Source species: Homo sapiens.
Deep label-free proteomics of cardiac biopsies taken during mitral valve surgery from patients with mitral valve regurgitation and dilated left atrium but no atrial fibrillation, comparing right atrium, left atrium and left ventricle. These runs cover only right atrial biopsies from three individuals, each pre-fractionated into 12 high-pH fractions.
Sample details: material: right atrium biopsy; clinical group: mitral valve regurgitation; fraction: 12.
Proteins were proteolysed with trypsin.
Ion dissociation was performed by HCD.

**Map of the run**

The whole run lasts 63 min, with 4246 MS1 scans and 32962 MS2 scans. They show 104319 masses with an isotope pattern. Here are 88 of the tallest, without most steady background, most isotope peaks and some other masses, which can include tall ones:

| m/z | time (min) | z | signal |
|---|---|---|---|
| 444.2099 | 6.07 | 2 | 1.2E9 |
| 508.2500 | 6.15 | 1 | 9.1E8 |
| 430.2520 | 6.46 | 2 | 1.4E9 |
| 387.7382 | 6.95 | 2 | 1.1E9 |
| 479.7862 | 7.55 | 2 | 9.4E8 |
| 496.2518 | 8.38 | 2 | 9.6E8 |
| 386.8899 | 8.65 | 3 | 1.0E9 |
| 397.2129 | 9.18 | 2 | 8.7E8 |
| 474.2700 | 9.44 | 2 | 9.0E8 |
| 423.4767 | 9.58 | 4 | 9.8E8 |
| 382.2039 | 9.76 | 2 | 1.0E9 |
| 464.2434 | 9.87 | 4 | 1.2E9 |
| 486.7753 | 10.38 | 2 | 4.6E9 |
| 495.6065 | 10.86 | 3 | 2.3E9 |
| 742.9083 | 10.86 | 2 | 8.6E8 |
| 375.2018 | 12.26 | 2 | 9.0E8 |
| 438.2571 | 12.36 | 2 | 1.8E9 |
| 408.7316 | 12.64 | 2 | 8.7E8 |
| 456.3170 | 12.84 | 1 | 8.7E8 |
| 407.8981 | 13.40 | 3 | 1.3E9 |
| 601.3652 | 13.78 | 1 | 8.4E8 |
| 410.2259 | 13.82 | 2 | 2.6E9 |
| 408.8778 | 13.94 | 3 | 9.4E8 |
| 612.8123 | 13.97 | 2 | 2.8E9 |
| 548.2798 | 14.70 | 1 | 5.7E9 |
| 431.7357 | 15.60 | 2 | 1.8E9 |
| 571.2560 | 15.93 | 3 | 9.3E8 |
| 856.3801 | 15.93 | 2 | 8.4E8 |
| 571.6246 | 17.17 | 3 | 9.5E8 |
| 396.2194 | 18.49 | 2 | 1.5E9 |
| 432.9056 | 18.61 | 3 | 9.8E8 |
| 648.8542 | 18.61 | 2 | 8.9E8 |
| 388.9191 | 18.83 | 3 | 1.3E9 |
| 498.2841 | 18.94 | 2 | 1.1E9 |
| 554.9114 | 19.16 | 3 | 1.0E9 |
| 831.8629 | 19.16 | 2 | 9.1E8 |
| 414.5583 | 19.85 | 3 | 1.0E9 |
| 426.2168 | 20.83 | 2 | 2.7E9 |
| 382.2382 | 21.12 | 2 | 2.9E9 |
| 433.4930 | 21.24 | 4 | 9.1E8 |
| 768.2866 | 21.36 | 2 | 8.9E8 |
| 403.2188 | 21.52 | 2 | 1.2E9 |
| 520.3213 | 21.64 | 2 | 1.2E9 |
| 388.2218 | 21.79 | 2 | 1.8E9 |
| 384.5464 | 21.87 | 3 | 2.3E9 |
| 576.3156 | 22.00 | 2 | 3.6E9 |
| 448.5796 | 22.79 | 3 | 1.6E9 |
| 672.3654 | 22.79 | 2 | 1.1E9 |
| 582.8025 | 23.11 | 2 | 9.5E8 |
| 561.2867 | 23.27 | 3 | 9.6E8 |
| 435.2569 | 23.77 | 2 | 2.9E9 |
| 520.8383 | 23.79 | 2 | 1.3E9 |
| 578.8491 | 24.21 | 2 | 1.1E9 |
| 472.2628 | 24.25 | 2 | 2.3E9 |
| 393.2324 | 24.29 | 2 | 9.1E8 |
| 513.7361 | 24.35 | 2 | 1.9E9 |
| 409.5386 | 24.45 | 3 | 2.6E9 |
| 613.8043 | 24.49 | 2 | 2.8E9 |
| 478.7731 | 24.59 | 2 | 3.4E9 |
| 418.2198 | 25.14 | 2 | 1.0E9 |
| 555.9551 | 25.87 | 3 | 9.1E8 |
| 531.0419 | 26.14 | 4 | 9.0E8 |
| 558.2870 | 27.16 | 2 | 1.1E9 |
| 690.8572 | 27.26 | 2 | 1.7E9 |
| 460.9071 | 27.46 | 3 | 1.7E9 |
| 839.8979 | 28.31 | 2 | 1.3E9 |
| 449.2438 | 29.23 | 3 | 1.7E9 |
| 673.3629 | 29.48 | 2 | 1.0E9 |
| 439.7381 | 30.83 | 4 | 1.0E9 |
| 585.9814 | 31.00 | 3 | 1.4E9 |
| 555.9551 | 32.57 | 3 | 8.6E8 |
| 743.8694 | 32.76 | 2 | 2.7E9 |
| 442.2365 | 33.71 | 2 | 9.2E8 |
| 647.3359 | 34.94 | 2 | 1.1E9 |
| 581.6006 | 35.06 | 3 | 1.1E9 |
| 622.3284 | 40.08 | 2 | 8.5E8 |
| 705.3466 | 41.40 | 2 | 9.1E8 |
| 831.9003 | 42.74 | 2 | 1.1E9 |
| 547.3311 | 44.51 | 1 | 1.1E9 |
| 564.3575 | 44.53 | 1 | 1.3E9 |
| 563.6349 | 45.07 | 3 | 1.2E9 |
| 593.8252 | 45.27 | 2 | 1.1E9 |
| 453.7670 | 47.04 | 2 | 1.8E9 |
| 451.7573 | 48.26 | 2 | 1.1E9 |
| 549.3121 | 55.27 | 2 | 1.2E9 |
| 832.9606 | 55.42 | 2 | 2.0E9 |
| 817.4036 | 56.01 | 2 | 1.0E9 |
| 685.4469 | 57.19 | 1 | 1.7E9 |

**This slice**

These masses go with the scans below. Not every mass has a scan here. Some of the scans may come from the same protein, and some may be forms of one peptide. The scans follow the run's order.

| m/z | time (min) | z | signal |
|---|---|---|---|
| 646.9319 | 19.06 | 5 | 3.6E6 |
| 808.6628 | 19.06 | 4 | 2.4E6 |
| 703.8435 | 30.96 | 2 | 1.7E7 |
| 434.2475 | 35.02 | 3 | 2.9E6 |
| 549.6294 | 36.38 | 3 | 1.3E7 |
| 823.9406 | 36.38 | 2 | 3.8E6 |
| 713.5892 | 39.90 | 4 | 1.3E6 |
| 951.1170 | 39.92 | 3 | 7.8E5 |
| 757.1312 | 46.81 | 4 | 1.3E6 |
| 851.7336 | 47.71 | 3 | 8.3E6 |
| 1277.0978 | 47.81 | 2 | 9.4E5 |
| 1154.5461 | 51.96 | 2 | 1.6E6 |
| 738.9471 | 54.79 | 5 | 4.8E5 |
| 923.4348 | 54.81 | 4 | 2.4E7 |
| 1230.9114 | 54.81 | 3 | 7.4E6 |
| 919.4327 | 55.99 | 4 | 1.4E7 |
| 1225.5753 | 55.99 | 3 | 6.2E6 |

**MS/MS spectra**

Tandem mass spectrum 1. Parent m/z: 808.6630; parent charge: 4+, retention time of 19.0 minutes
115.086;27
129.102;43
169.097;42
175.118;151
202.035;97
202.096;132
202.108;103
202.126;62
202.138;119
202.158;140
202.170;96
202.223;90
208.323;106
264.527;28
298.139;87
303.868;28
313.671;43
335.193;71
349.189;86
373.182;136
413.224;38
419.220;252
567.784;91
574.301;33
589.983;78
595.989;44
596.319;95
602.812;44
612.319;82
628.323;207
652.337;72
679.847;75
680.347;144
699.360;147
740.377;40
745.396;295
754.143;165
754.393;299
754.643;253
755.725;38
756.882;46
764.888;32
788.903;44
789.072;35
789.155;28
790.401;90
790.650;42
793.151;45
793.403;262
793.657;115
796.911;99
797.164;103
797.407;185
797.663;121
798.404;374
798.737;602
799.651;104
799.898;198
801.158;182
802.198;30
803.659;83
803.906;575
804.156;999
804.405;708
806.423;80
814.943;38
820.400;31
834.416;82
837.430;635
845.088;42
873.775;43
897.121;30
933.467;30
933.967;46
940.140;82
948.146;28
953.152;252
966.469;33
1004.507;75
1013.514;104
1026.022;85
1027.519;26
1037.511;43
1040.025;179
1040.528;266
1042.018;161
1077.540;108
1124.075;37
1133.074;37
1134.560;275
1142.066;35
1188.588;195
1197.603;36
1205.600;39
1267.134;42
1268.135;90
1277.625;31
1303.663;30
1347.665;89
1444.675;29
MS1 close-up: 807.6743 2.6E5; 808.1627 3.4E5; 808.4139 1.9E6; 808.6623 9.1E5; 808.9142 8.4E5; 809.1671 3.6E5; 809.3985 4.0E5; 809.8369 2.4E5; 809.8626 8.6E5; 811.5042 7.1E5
Candidate: SERPRAPGPQAGPGPGVRDAAAPAEPQAQHTR as its M+2 isotope
Assignment confidence: 0.99
Source protein: Wolframin (WFS1, O76024)
Fragment ions: 169.10 (int(AP)), 175.12 (y1), 298.14 (int(PAE)), 313.67 (b5^2+), 349.19 (b6^2+), 373.18 (b3), 413.22 (y3), 419.22 (y7^2+), 567.78 (y10^2+), 574.30 (b11^2+), 589.98 (b18^3+), 602.81 (b12^2+), 612.32 (y5), 628.32 (b19^3+), 679.85 (b14^2+), 680.35 (b6-NH3), 699.36 (b22^3+), 740.38 (y6), 754.14 (y30^4+), 754.39 (y30^4+ M+1), 754.64 (y30^4+ M+2), 756.88 (b16^2+), 797.41 (b17-H2O^2+), 798.40 (b25^3+), 798.74 (b25^3+ M+1), 803.66 (prec-H2O^4+), 803.91 (prec-NH3^4+), 804.16 (prec-NH3^4+ M+1), 804.41 (prec-NH3^4+ M+2), 806.42 (b17^2+), 820.40 (y7-NH3), 834.42 (b8-NH3), 837.43 (y7), 845.09 (y26^3+), 897.12 (b28^3+), 933.47 (b19-NH3^2+), 933.97 (b19-NH3^2+ M+1), 953.15 (y29^3+), 966.47 (y8), 1004.51 (b21-NH3^2+), 1013.51 (y20^2+), 1037.51 (y9), 1040.03 (b22-NH3^2+), 1040.53 (b22-NH3^2+ M+1), 1042.02 (y21^2+), 1077.54 (y22^2+), 1124.08 (b24-NH3^2+), 1134.56 (y10), 1205.60 (y11), 1267.13 (y26^2+), 1347.67 (y13), 1444.68 (y14-H2O)

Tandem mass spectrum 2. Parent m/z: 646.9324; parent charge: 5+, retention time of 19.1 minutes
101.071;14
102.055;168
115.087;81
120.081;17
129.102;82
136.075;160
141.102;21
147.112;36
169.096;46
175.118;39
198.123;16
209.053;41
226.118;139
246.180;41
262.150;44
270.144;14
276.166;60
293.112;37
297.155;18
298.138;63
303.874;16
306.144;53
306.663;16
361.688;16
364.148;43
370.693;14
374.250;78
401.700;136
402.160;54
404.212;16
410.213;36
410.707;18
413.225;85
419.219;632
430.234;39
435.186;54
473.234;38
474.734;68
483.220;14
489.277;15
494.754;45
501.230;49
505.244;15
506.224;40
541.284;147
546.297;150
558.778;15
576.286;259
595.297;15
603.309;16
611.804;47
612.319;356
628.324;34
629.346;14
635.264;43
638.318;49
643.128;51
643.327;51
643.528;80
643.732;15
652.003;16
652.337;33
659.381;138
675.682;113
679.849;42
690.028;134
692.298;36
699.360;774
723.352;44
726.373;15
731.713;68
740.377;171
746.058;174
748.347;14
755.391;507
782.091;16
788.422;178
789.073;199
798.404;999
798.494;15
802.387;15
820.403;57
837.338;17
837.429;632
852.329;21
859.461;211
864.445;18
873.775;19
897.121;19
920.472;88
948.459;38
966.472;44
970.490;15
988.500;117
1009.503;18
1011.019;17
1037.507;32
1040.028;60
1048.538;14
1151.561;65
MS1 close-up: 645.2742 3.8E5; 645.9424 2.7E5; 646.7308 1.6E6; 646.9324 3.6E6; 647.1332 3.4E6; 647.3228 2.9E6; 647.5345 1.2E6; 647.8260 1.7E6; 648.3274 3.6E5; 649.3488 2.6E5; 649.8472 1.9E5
Candidate: SERPRAPGPQAGPGPGVRDAAAPAEPQAQHTR as its M+1 isotope
Assignment confidence: 0.90
Source protein: Wolframin (WFS1, O76024)
Fragment ions: 101.07 (immonium Q), 102.06 (immonium E), 141.10 (int(AP-CO)), 169.10 (int(AP)), 175.12 (y1), 198.12 (int(PQ-CO)), 226.12 (int(PQ)), 276.17 (y2), 297.16 (int(PQA)), 298.14 (int(PAE)), 306.66 (y5^2+), 361.69 (y6-H2O^2+), 370.69 (y6^2+), 410.21 (y7-H2O^2+), 410.71 (y7-NH3^2+), 413.23 (y3), 419.22 (y7^2+), 474.73 (y8-H2O^2+), 541.28 (y4), 558.78 (y10-H2O^2+), 595.30 (y5-NH3), 603.31 (y11^2+), 612.32 (y5), 628.32 (b19^3+), 643.13 (prec-H2O^5+), 643.33 (prec-NH3^5+), 643.53 (prec-NH3^5+ M+1), 643.73 (prec-NH3^5+ M+2), 652.00 (b20^3+), 652.34 (b20^3+ M+1), 675.68 (b21^3+), 679.85 (b14^2+), 699.36 (b22^3+), 723.35 (y6-NH3), 731.71 (b23^3+), 740.38 (y6), 755.39 (b24^3+), 798.40 (b25^3+), 820.40 (y7-NH3), 837.43 (y7), 897.12 (b28^3+), 948.46 (y8-H2O), 966.47 (y8), 1037.51 (y9), 1040.03 (b22-NH3^2+), 1048.54 (b22^2+)

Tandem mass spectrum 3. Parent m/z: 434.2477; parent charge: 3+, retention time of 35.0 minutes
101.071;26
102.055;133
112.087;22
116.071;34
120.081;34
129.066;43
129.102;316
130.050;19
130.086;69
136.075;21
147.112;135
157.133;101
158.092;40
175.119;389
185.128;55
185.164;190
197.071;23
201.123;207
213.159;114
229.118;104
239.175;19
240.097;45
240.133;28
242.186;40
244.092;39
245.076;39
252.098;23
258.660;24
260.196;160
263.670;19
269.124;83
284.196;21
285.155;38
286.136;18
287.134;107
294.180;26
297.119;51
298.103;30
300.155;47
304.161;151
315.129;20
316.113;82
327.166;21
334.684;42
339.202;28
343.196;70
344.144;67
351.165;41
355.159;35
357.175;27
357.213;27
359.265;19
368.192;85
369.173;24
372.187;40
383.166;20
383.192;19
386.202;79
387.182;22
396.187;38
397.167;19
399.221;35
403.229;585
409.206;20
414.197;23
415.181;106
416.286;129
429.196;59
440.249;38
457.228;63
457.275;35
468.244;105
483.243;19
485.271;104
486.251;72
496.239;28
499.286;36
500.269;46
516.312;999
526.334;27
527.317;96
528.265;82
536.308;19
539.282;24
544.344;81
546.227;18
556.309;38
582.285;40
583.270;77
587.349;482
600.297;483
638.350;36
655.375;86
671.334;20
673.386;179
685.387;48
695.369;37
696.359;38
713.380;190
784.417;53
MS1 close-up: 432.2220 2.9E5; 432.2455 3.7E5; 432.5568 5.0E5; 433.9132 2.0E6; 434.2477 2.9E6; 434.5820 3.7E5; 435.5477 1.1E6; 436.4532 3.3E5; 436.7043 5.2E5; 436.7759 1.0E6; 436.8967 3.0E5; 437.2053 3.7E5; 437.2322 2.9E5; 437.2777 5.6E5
Candidate: IVEDAVEQGVLK as its M+1 isotope
Assignment confidence: 0.90
Source protein: D-glutamate cyclase, mitochondrial (DGLUCY, Q7Z3D6)
Fragment ions: 101.07 (immonium Q), 102.06 (immonium E), 129.10 (y1-H2O), 130.09 (y1-NH3), 147.11 (y1), 185.16 (a2), 213.16 (b2), 242.19 (y2-H2O), 260.20 (y2), 359.27 (y3), 416.29 (y4), 457.23 (b4), 500.27 (a5), 527.32 (y5-NH3), 528.27 (b5), 544.34 (y5), 655.38 (y6-H2O), 673.39 (y6)

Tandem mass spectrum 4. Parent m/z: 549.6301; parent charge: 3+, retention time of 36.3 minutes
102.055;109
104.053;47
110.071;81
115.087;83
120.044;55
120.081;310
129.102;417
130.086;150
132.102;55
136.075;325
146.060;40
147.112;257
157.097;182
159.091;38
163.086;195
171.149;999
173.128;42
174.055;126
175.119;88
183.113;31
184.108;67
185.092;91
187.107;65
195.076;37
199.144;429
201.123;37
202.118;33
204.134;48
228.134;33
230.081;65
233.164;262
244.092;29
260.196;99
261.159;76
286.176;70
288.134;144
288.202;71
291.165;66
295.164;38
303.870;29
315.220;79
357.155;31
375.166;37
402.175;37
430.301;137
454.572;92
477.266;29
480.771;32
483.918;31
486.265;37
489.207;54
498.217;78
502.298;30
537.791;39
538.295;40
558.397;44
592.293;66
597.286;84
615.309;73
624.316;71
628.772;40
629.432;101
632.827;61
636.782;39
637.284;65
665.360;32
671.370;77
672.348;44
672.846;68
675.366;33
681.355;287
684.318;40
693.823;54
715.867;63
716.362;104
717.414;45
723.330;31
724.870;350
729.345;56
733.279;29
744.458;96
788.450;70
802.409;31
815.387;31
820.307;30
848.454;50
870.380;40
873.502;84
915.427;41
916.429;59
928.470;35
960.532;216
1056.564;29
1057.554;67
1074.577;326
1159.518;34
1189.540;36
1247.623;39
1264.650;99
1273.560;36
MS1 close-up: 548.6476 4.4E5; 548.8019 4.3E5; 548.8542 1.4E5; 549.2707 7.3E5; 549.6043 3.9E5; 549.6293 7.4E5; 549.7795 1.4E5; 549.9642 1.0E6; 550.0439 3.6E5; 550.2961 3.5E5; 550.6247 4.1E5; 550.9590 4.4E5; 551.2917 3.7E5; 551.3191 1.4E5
Candidate: VVSPW(+3.99)NSEDAKGLIK
Assignment confidence: 0.90
Source protein: Pyruvate dehydrogenase E1 component subunit beta, mitochondrial (PDHB, P11177)
Fragment ions: 102.06 (immonium E), 129.10 (y1-H2O), 130.09 (y1-NH3), 147.11 (y1), 157.10 (int(SP-CO)), 159.09 (immonium W), 171.15 (a2), 185.09 (int(SP)), 187.11 (int(VS)), 199.14 (b2), 260.20 (y2), 286.18 (b3), 288.13 (int(PW(+3.99))), 315.22 (y6^2+), 357.16 (int(SPW(+3.99)-H2O)), 375.17 (int(SPW(+3.99))), 402.18 (int(PW(+3.99)N)), 430.30 (y4), 454.57 (y12^3+), 480.77 (y9^2+), 489.21 (int(SPW(+3.99)N)), 537.79 (y10^2+), 538.30 (y10^2+ M+1), 558.40 (y5), 624.32 (y11-NH3^2+), 629.43 (y6), 632.83 (y11^2+), 672.35 (y12-H2O^2+), 672.85 (y12-NH3^2+), 681.36 (y12^2+), 715.87 (y13-H2O^2+), 716.36 (y13-NH3^2+), 724.87 (y13^2+), 733.28 (int(PW(+3.99)NSED)), 744.46 (y7), 873.50 (y8), 960.53 (y9), 1056.56 (y10-H2O), 1057.55 (y10-NH3), 1074.58 (y10), 1247.62 (y11-NH3), 1264.65 (y11)

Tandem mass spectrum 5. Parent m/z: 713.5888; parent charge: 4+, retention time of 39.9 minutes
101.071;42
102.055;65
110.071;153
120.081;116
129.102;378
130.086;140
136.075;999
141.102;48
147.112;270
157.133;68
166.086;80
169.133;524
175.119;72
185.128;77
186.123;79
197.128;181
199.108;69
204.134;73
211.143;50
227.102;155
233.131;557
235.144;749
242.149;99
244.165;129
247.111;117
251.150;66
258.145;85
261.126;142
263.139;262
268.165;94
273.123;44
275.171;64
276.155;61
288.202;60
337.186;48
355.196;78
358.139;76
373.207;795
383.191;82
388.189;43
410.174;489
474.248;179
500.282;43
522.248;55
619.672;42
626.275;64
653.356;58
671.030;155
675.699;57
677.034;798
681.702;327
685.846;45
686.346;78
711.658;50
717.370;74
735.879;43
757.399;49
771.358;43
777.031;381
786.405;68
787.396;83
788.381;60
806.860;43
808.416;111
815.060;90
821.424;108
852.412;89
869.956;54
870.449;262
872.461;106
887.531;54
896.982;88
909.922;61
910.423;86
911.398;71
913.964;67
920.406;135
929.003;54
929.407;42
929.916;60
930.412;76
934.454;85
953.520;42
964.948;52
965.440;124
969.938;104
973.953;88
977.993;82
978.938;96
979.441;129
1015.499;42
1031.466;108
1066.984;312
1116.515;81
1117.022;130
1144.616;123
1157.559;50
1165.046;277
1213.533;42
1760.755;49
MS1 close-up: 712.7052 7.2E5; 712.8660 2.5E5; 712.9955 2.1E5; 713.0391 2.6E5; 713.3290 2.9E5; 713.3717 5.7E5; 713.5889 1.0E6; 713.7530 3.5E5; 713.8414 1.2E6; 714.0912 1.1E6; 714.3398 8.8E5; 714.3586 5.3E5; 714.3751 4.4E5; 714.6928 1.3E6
Candidate: YVM(+15.99)LPVADQDQC(+57.02)IRHYEGSTVPEK
Assignment confidence: 0.99
Source protein: Haptoglobin (HP, P00738)
Fragment ions: 101.07 (immonium Q), 102.06 (immonium E), 110.07 (immonium H), 129.10 (y1-H2O), 130.09 (y1-NH3), 136.08 (immonium Y), 147.11 (y1), 169.13 (int(PV-CO)), 197.13 (int(PV)), 199.11 (int(PE-CO)), 211.14 (int(LP)), 227.10 (int(PE)), 233.13 (int(M(+15.99)L-CO)), 235.14 (a2), 247.11 (int(VM(+15.99))), 258.15 (y2-H2O), 261.13 (int(M(+15.99)L)), 263.14 (b2), 268.17 (int(PVA)), 276.16 (y2), 355.20 (y3-H2O), 373.21 (y3), 383.19 (int(PVAD)), 410.17 (b3), 626.28 (int(PVADQD)), 711.66 (y18^3+), 717.37 (y7), 777.03 (y20^3+), 788.38 (y13^2+), 852.41 (y14^2+), 909.92 (y15^2+), 910.42 (y15^2+ M+1), 964.95 (y16-H2O^2+), 965.44 (y16-NH3^2+), 973.95 (y16^2+), 1031.47 (y17^2+), 1066.98 (y18^2+), 1116.52 (y19^2+), 1117.02 (y19^2+ M+1), 1165.05 (y20^2+)

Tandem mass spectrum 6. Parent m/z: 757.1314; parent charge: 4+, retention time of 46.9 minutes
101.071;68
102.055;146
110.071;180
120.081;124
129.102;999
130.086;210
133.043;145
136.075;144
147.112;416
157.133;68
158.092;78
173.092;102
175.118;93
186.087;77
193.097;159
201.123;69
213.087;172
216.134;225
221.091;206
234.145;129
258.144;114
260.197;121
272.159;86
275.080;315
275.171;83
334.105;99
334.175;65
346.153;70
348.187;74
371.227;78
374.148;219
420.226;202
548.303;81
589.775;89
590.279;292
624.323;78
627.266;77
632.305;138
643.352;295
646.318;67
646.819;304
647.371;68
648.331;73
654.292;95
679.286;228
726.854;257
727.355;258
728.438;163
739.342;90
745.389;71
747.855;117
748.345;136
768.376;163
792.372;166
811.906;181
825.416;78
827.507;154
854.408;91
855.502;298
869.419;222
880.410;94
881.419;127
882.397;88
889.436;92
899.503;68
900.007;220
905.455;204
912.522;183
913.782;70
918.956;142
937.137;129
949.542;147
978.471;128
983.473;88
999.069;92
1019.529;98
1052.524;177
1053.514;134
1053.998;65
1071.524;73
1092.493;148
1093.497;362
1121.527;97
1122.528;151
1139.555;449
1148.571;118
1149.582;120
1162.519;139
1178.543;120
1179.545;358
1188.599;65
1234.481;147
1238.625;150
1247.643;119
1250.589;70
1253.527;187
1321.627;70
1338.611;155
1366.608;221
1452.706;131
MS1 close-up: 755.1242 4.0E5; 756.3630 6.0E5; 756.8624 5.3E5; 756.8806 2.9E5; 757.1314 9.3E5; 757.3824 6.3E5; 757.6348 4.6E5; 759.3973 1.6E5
Candidate: VRSGVSGIVGM(+15.99)EVDGLPFHNTHAEMIQK as its M+1 isotope
Assignment confidence: 0.90
Source protein: D-glutamate cyclase, mitochondrial (DGLUCY, Q7Z3D6)
Fragment ions: 101.07 (immonium Q), 102.06 (immonium E), 110.07 (immonium H), 120.08 (b2-NH3^2+), 129.10 (y1-H2O), 130.09 (y1-NH3), 147.11 (y1), 258.14 (y2-NH3), 275.17 (y2), 334.11 (int(GM(+15.99)E)), 371.23 (y3-NH3), 643.35 (b7), 648.33 (y5), 726.85 (y12^2+), 727.36 (y12^2+ M+1), 811.91 (y14^2+), 827.51 (a9), 855.50 (b9), 869.42 (y15^2+), 912.52 (b10), 918.96 (y16^2+), 983.47 (y17^2+), 1053.51 (y9-H2O), 1071.52 (y9), 1188.60 (b12), 1338.61 (y11-NH3), 1452.71 (y12)

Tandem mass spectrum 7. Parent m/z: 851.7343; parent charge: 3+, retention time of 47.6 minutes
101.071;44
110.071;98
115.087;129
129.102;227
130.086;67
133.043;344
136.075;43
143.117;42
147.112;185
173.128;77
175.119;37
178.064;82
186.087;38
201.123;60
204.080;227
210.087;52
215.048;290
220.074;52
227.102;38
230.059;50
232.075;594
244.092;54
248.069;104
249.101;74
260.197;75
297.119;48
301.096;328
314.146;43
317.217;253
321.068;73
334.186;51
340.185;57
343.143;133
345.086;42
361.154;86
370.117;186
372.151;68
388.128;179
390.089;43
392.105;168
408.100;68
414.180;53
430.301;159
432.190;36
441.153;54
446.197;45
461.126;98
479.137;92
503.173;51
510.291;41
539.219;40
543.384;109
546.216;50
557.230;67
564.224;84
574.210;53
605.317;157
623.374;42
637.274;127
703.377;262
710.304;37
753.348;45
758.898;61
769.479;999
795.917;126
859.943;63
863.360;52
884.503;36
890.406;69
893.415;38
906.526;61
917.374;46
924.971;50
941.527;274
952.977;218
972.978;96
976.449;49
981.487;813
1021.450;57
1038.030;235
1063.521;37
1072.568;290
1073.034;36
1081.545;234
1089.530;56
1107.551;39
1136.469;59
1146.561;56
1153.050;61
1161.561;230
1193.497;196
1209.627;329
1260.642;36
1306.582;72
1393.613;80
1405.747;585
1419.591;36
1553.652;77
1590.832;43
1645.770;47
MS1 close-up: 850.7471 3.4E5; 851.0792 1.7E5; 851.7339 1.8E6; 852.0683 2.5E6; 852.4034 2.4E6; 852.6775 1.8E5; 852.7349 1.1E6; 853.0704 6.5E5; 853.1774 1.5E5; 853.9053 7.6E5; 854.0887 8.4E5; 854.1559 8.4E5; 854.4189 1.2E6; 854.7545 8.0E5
Candidate: AC(+57.02)C(+57.02)SLGGEQGQPVHMGDPELLGIK
Assignment confidence: 0.99
Source protein: D-glutamate cyclase, mitochondrial (DGLUCY, Q7Z3D6)
Fragment ions: 101.07 (immonium Q), 110.07 (immonium H), 129.10 (y1-H2O), 130.09 (y1-NH3), 133.04 (immonium C(cam)), 147.11 (y1), 173.13 (int(SL-CO)), 186.09 (int(QG)), 201.12 (int(SL)), 204.08 (a2), 220.07 (int(C(+57.02)S-CO)), 227.10 (int(PE)), 230.06 (int(C(+57.02)S-H2O)), 232.08 (b2), 244.09 (int(GGE)), 248.07 (int(C(+57.02)S)), 260.20 (y2), 314.15 (int(QGQ)), 317.22 (y3), 321.07 (int(C(+57.02)C(+57.02))), 334.19 (int(PVH)), 340.19 (int(PEL)), 343.14 (int(C(+57.02)SL-H2O)), 361.15 (int(C(+57.02)SL)), 372.15 (int(GGEQ)), 390.09 (int(C(+57.02)C(+57.02)S-H2O)), 392.11 (b3), 408.10 (int(C(+57.02)C(+57.02)S)), 430.30 (y4), 441.15 (int(HMGD)), 461.13 (b4-H2O), 479.14 (b4), 510.29 (int(PELLG)), 543.38 (y5), 574.21 (b5-H2O), 605.32 (y11^2+), 623.37 (int(PELLGI)), 637.27 (int(PVHMGD)), 703.38 (y13^2+), 758.90 (y14-NH3^2+), 769.48 (y7), 795.92 (y15^2+), 859.94 (y16^2+), 884.50 (y8), 941.53 (y9), 952.98 (y18^2+), 972.98 (y19-NH3^2+), 981.49 (y19^2+), 1038.03 (y20^2+), 1072.57 (y10), 1073.03 (y21-NH3^2+), 1081.55 (y21^2+), 1153.05 (y22-NH3^2+), 1161.56 (y22^2+), 1209.63 (y11), 1405.75 (y13), 1590.83 (y15)

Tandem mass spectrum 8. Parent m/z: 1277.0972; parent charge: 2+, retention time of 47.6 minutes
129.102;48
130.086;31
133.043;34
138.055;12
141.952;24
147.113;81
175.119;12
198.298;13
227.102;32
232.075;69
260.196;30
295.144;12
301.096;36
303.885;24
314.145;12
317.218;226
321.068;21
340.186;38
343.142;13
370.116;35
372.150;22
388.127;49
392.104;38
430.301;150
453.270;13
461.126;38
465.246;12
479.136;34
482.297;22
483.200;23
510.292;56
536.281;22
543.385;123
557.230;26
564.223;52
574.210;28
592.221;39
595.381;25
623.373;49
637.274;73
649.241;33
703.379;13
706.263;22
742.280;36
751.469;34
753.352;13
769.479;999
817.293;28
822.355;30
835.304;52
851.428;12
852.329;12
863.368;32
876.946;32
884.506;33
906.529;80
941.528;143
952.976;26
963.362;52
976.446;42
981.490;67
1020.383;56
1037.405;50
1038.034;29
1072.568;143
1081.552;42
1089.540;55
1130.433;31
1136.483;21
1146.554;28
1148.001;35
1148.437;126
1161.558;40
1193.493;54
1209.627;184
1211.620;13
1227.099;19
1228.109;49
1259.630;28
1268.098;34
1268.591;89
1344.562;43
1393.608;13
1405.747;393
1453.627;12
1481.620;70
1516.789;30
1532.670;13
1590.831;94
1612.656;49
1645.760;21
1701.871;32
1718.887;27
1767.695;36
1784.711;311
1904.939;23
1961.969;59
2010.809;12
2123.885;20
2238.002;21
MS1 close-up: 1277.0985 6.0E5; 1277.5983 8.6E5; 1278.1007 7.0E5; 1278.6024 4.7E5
The same neutral mass as scan 7, at another charge and at about the same time. The peaks in common include that scan's y13, y13^2+, y15, y18^2+, y19^2+, y20^2+, y21^2+ and y22^2+.
Candidate: AC(+57.02)C(+57.02)SLGGEQGQPVHMGDPELLGIK
Assignment confidence: 0.99
Source protein: D-glutamate cyclase, mitochondrial (DGLUCY, Q7Z3D6)
Fragment ions: 129.10 (y1-H2O), 130.09 (y1-NH3), 133.04 (immonium C(cam)), 147.11 (y1), 227.10 (int(PE)), 232.08 (b2), 260.20 (y2), 314.15 (int(QGQ)), 317.22 (y3), 321.07 (int(C(+57.02)C(+57.02))), 340.19 (int(PEL)), 372.15 (int(GGEQ)), 392.10 (b3), 430.30 (y4), 453.27 (int(PELL)), 461.13 (b4-H2O), 479.14 (b4), 510.29 (int(PELLG)), 543.39 (y5), 564.22 (a5), 574.21 (b5-H2O), 592.22 (b5), 623.37 (int(PELLGI)), 637.27 (int(PVHMGD)), 649.24 (b6), 703.38 (y13^2+), 706.26 (b7), 751.47 (y7-H2O), 769.48 (y7), 817.29 (b8-H2O), 835.30 (b8), 851.43 (y16-NH3^2+), 884.51 (y8), 941.53 (y9), 952.98 (y18^2+), 963.36 (b9), 981.49 (y19^2+), 1020.38 (b10), 1038.03 (y20^2+), 1072.57 (y10), 1081.55 (y21^2+), 1130.43 (b11-H2O), 1148.44 (b11), 1161.56 (y22^2+), 1209.63 (y11), 1268.10 (prec-H2O^2+), 1268.59 (prec-NH3^2+), 1344.56 (b13), 1405.75 (y13), 1453.63 (a14), 1481.62 (b14), 1516.79 (y14-NH3), 1590.83 (y15), 1612.66 (b15), 1701.87 (y16-NH3), 1718.89 (y16), 1767.70 (b17-NH3), 1784.71 (b17), 1904.94 (y18), 1961.97 (y19), 2010.81 (b19), 2123.89 (b20)

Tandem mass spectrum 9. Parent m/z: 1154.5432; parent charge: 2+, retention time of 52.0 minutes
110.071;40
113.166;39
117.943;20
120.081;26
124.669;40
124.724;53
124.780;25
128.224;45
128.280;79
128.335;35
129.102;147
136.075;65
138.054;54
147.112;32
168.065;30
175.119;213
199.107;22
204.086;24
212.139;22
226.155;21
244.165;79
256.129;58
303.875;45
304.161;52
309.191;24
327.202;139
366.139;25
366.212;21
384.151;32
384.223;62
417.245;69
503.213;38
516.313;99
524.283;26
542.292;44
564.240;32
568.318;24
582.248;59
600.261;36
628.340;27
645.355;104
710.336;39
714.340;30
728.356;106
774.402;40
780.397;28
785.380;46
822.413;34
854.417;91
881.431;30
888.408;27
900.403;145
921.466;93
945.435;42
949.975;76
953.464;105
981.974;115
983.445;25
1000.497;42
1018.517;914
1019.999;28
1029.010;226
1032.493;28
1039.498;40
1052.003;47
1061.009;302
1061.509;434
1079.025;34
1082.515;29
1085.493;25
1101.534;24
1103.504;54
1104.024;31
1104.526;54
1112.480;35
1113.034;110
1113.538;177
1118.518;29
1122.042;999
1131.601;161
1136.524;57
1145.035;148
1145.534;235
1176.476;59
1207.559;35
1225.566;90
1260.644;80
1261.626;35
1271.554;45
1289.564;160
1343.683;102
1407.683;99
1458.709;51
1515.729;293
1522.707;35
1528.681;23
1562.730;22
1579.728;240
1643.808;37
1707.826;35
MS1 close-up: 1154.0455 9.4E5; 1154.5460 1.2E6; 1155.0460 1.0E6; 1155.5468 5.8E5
Candidate: ADGTGPTKGDM(+15.99)EIPFEEVLER as its M+1 isotope
Assignment confidence: 0.99
Source protein: Wolframin (WFS1, O76024)
Fragment ions: 120.08 (immonium F), 175.12 (y1), 199.11 (int(PT)), 256.13 (int(TGP)), 304.16 (y2), 309.19 (int(PTK-H2O)), 327.20 (int(PTK)), 384.15 (b5-H2O), 384.22 (int(GPTK)), 417.25 (y3), 503.21 (int(PFEE)), 516.31 (y4), 582.25 (b7-H2O), 600.26 (b7), 645.36 (y5), 728.36 (b8), 774.40 (y6), 785.38 (b9), 822.41 (y14-CH4SO^2+), 854.42 (y14^2+), 900.40 (b10), 921.47 (y7), 949.98 (y17-CH4SO^2+), 953.46 (y16^2+), 981.97 (y17^2+), 983.45 (b11-CH4SO), 1000.50 (y18-CH4SO^2+), 1018.52 (y8), 1029.01 (y19-CH4SO^2+), 1032.49 (y18^2+), 1052.00 (y19-H2O^2+), 1061.01 (y19^2+), 1061.51 (y19^2+ M+1), 1112.48 (b12-CH4SO), 1118.52 (y20^2+), 1122.04 (prec-CH4SO^2+), 1131.60 (y9), 1145.04 (prec-H2O^2+), 1145.53 (prec-NH3^2+), 1176.48 (b12), 1225.57 (b13-CH4SO), 1260.64 (y10), 1271.55 (b13-H2O), 1289.56 (b13), 1343.68 (y11-CH4SO), 1407.68 (y11), 1458.71 (y12-CH4SO), 1515.73 (y13-CH4SO), 1522.71 (y12), 1579.73 (y13), 1707.83 (y14)

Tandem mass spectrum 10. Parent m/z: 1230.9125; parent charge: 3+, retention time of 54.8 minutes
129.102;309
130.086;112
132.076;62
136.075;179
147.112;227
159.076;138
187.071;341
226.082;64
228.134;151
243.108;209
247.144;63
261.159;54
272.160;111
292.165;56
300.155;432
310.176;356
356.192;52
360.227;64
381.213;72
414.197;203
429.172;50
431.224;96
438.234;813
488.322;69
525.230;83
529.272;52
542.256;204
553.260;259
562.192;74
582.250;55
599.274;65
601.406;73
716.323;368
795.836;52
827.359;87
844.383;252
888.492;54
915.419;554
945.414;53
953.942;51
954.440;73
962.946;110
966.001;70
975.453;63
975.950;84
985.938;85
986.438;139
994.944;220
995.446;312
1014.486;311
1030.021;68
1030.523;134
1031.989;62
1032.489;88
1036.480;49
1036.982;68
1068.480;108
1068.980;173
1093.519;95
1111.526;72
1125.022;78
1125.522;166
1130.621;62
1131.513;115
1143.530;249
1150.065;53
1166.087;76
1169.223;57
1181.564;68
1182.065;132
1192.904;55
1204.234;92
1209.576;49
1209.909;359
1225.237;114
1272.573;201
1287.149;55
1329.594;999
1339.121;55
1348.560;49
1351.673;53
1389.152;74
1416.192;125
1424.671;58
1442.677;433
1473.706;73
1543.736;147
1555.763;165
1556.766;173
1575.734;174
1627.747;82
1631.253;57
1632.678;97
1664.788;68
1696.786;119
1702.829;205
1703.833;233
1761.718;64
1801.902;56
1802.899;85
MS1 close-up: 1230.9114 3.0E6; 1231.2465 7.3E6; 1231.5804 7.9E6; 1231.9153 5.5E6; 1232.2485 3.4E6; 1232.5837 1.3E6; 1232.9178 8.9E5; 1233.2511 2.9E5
Candidate: DAINQGM(+15.99)DEELERDEKVFLLGEEVAQYDGAYK
Assignment confidence: 0.99
Source protein: Pyruvate dehydrogenase E1 component subunit beta, mitochondrial (PDHB, P11177)
Fragment ions: 129.10 (y1-H2O), 130.09 (y1-NH3), 136.08 (immonium Y), 147.11 (y1), 159.08 (a2), 187.07 (b2), 228.13 (int(IN)), 243.11 (int(NQ)), 247.14 (int(VF)), 261.16 (int(FL)), 272.16 (a3), 292.17 (y2-H2O), 300.16 (b3), 310.18 (y2), 356.19 (int(INQ)), 360.23 (int(VFL)), 381.21 (y3), 414.20 (b4), 438.23 (y4), 488.32 (int(KVFL)), 525.23 (b5-NH3), 529.27 (int(RDEK)), 542.26 (b5), 553.26 (y5), 582.25 (b6-NH3), 599.27 (b6), 716.32 (y6), 827.36 (y7-NH3), 844.38 (y7), 915.42 (y8), 945.41 (b16^2+), 985.94 (b17-H2O^2+), 986.44 (b17-NH3^2+), 994.94 (b17^2+), 995.45 (b17^2+ M+1), 1014.49 (y9), 1030.02 (y18^2+), 1030.52 (y18^2+ M+1), 1068.48 (b18^2+), 1068.98 (b18^2+ M+1), 1125.02 (b19^2+), 1125.52 (y10-H2O), 1143.53 (y10), 1181.56 (b20^2+), 1182.07 (b20^2+ M+1), 1209.58 (prec-CH4SO^3+), 1225.24 (prec-NH3^3+), 1272.57 (y11), 1329.59 (y12), 1339.12 (b23^2+), 1424.67 (y13-H2O), 1442.68 (y13), 1555.76 (y14), 1556.77 (y14 M+1), 1632.68 (b14), 1702.83 (y15), 1703.83 (y15 M+1), 1761.72 (b15), 1801.90 (y16), 1802.90 (y16 M+1)

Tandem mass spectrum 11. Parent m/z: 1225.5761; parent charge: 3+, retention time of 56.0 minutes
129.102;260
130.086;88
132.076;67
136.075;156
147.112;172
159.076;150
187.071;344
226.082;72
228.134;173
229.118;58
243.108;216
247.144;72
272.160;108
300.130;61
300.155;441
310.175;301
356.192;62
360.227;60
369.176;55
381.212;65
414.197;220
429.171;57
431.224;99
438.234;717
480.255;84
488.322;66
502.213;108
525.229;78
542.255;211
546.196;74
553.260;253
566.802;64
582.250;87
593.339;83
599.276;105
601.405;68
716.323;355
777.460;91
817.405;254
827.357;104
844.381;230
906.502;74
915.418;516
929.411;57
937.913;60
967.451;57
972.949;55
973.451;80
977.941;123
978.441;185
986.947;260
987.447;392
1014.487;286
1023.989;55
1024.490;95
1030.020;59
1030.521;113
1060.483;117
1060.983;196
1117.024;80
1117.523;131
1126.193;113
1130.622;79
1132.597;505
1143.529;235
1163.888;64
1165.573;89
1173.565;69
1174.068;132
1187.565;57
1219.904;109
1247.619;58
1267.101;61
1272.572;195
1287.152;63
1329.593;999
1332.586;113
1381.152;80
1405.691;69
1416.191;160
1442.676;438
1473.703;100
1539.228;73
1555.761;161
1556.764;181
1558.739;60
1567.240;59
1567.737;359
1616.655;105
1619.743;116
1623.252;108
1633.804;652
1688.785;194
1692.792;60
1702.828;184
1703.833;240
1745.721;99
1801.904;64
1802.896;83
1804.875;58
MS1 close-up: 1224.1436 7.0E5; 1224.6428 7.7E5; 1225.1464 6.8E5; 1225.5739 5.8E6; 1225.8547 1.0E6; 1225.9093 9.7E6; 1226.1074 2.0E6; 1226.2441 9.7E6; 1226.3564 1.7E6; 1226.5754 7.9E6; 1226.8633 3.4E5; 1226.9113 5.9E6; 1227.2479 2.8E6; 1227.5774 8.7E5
Against scan 10, the neutral mass is about 16.01 Da lighter. Recurring here: that scan's y10, y11, y12, y13, y14, y15, y16 and y18^2+. Moved by the same mass, divided by the ion's charge: that scan's b15 to 1745.72, b17^2+ to 986.95, b18^2+ to 1060.48, b19^2+ to 1117.02, b20^2+ to 1173.57.
Candidate: DAINQGMDEELERDEKVFLLGEEVAQYDGAYK
Assignment confidence: 0.99
Source protein: Pyruvate dehydrogenase E1 component subunit beta, mitochondrial (PDHB, P11177)
Fragment ions: 129.10 (y1-H2O), 130.09 (y1-NH3), 136.08 (immonium Y), 147.11 (y1), 159.08 (a2), 187.07 (b2), 228.13 (int(IN)), 229.12 (int(EV)), 243.11 (int(NQ)), 247.14 (int(VF)), 272.16 (a3), 300.13 (int(NQG)), 300.16 (b3), 310.18 (y2), 356.19 (int(INQ)), 360.23 (int(VFL)), 381.21 (y3), 414.20 (b4), 438.23 (y4), 488.32 (int(KVFL)), 525.23 (b5-NH3), 542.26 (b5), 553.26 (y5), 582.25 (b6-NH3), 599.28 (b6), 716.32 (y6), 827.36 (y7-NH3), 844.38 (y7), 915.42 (y8), 977.94 (b17-H2O^2+), 978.44 (b17-NH3^2+), 986.95 (b17^2+), 987.45 (b17^2+ M+1), 1014.49 (y9), 1030.02 (y18^2+), 1030.52 (y18^2+ M+1), 1060.48 (b18^2+), 1060.98 (b18^2+ M+1), 1117.02 (b19^2+), 1117.52 (b19^2+ M+1), 1143.53 (y10), 1173.57 (b20^2+), 1174.07 (b20^2+ M+1), 1219.90 (prec-NH3^3+), 1272.57 (y11), 1329.59 (y12), 1442.68 (y13), 1555.76 (y14), 1556.76 (y14 M+1), 1567.24 (y27^2+), 1702.83 (y15), 1703.83 (y15 M+1), 1745.72 (b15), 1801.90 (y16), 1802.90 (y16 M+1)

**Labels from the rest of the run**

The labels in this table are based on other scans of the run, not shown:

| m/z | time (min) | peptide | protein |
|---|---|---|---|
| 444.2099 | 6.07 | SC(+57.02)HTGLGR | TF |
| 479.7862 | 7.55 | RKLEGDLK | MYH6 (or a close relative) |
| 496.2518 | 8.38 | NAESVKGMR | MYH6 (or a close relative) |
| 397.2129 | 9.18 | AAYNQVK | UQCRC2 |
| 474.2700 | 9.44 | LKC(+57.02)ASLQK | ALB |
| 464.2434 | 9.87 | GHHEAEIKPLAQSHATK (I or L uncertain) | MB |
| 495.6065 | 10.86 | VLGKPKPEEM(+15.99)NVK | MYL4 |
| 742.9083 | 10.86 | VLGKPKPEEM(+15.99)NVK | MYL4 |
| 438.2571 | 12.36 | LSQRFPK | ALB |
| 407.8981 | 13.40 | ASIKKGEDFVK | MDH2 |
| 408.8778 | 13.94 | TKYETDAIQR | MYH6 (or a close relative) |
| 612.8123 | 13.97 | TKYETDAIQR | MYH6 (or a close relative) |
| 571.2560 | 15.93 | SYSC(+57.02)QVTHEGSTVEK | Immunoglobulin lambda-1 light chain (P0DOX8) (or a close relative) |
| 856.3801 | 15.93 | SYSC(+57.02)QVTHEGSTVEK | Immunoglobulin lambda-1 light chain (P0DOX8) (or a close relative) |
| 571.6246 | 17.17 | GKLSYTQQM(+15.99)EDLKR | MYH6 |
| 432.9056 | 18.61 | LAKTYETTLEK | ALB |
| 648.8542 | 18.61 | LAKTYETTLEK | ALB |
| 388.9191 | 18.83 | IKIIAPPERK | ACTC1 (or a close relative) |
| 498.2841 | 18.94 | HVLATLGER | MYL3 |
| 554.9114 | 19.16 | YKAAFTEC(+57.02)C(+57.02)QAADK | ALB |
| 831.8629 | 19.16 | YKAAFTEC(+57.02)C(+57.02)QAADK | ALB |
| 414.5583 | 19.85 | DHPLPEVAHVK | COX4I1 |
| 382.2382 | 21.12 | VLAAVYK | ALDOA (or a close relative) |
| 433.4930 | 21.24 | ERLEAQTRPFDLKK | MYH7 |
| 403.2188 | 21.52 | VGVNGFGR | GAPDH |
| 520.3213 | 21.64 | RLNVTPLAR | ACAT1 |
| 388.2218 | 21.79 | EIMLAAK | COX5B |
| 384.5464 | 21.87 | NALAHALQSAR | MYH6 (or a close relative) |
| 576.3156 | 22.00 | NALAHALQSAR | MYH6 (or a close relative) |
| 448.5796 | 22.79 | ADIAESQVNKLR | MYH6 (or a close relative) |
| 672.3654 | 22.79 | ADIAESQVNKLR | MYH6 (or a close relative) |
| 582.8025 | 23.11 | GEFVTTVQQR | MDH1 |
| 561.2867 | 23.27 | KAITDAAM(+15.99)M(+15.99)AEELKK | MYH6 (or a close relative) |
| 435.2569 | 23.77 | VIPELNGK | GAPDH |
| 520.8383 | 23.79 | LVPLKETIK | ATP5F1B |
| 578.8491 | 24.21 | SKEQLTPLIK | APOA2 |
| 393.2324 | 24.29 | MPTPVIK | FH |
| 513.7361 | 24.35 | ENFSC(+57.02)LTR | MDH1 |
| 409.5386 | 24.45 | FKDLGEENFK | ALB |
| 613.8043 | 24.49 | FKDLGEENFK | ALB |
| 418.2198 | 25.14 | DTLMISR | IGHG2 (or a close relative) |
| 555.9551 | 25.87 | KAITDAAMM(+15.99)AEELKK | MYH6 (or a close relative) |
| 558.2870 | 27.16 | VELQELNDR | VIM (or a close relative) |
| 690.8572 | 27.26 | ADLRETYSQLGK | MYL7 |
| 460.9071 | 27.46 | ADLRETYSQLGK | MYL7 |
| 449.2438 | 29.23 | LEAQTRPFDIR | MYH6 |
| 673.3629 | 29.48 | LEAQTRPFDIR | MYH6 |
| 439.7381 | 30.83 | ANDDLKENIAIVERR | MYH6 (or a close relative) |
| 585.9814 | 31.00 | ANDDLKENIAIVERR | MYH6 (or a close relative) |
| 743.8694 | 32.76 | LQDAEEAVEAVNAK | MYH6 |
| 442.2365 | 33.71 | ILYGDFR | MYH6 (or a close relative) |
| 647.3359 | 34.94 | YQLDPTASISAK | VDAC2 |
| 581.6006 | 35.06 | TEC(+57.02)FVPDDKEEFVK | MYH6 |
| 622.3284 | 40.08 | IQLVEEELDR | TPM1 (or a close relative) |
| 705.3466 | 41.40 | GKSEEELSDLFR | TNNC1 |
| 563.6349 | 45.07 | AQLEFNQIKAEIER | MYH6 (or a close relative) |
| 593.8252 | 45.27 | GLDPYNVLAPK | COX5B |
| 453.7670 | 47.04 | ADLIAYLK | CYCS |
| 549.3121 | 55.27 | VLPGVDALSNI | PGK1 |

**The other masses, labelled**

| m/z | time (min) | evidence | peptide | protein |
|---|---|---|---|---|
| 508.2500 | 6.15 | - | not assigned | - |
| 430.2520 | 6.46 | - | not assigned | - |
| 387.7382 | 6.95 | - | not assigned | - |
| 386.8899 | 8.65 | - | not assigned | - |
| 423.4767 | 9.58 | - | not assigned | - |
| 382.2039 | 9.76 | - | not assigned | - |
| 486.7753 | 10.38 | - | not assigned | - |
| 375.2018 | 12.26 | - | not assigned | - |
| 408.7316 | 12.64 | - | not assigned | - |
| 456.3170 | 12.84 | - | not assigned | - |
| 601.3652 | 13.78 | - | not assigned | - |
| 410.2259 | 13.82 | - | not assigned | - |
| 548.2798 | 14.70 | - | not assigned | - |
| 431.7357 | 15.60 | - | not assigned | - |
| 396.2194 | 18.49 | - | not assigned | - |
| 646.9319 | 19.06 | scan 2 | SERPRAPGPQAGPGPGVRDAAAPAEPQAQHTR as its M+1 isotope | WFS1 |
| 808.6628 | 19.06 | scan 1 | SERPRAPGPQAGPGPGVRDAAAPAEPQAQHTR as its M+2 isotope | WFS1 |
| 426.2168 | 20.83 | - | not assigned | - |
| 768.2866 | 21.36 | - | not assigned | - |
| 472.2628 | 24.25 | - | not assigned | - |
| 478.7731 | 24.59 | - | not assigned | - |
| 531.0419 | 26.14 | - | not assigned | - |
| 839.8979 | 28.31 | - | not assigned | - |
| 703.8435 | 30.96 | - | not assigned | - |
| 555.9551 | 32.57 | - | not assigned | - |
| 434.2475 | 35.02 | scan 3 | IVEDAVEQGVLK as its M+1 isotope | DGLUCY |
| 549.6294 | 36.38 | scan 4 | VVSPW(+3.99)NSEDAKGLIK | PDHB |
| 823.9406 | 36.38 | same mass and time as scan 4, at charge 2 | VVSPW(+3.99)NSEDAKGLIK | PDHB |
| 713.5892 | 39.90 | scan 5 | YVM(+15.99)LPVADQDQC(+57.02)IRHYEGSTVPEK | HP |
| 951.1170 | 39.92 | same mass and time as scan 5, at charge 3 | YVM(+15.99)LPVADQDQC(+57.02)IRHYEGSTVPEK | HP |
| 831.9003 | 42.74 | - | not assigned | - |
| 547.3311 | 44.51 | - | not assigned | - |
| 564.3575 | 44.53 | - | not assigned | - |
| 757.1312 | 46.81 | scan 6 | VRSGVSGIVGM(+15.99)EVDGLPFHNTHAEMIQK as its M+1 isotope | DGLUCY |
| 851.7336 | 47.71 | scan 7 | AC(+57.02)C(+57.02)SLGGEQGQPVHMGDPELLGIK | DGLUCY |
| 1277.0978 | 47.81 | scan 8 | AC(+57.02)C(+57.02)SLGGEQGQPVHMGDPELLGIK | DGLUCY |
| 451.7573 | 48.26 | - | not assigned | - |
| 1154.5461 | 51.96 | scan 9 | ADGTGPTKGDM(+15.99)EIPFEEVLER as its M+1 isotope | WFS1 |
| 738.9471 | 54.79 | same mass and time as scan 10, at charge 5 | DAINQGM(+15.99)DEELERDEKVFLLGEEVAQYDGAYK | PDHB |
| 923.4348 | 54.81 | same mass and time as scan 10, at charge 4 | DAINQGM(+15.99)DEELERDEKVFLLGEEVAQYDGAYK | PDHB |
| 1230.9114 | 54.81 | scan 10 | DAINQGM(+15.99)DEELERDEKVFLLGEEVAQYDGAYK | PDHB |
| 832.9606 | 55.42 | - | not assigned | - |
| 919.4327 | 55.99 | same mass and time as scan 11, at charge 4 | DAINQGMDEELERDEKVFLLGEEVAQYDGAYK | PDHB |
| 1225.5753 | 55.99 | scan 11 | DAINQGMDEELERDEKVFLLGEEVAQYDGAYK | PDHB |
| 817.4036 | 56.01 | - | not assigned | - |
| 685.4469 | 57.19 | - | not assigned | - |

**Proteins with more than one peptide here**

- Scans 1, 2 and 9: 2 peptides of Wolframin (WFS1, O76024). These scans cover residues 38-69 and 74-94 of its 890 residues.
- Scans 3, 6, 7 and 8: 3 peptides of D-glutamate cyclase, mitochondrial (DGLUCY, Q7Z3D6). These scans cover residues 180-203, 386-397 and 580-607 of its 616 residues.
- Scans 4, 10 and 11: 2 peptides of Pyruvate dehydrogenase E1 component subunit beta, mitochondrial (PDHB, P11177). These scans cover residues 37-68 and 174-188 of its 359 residues.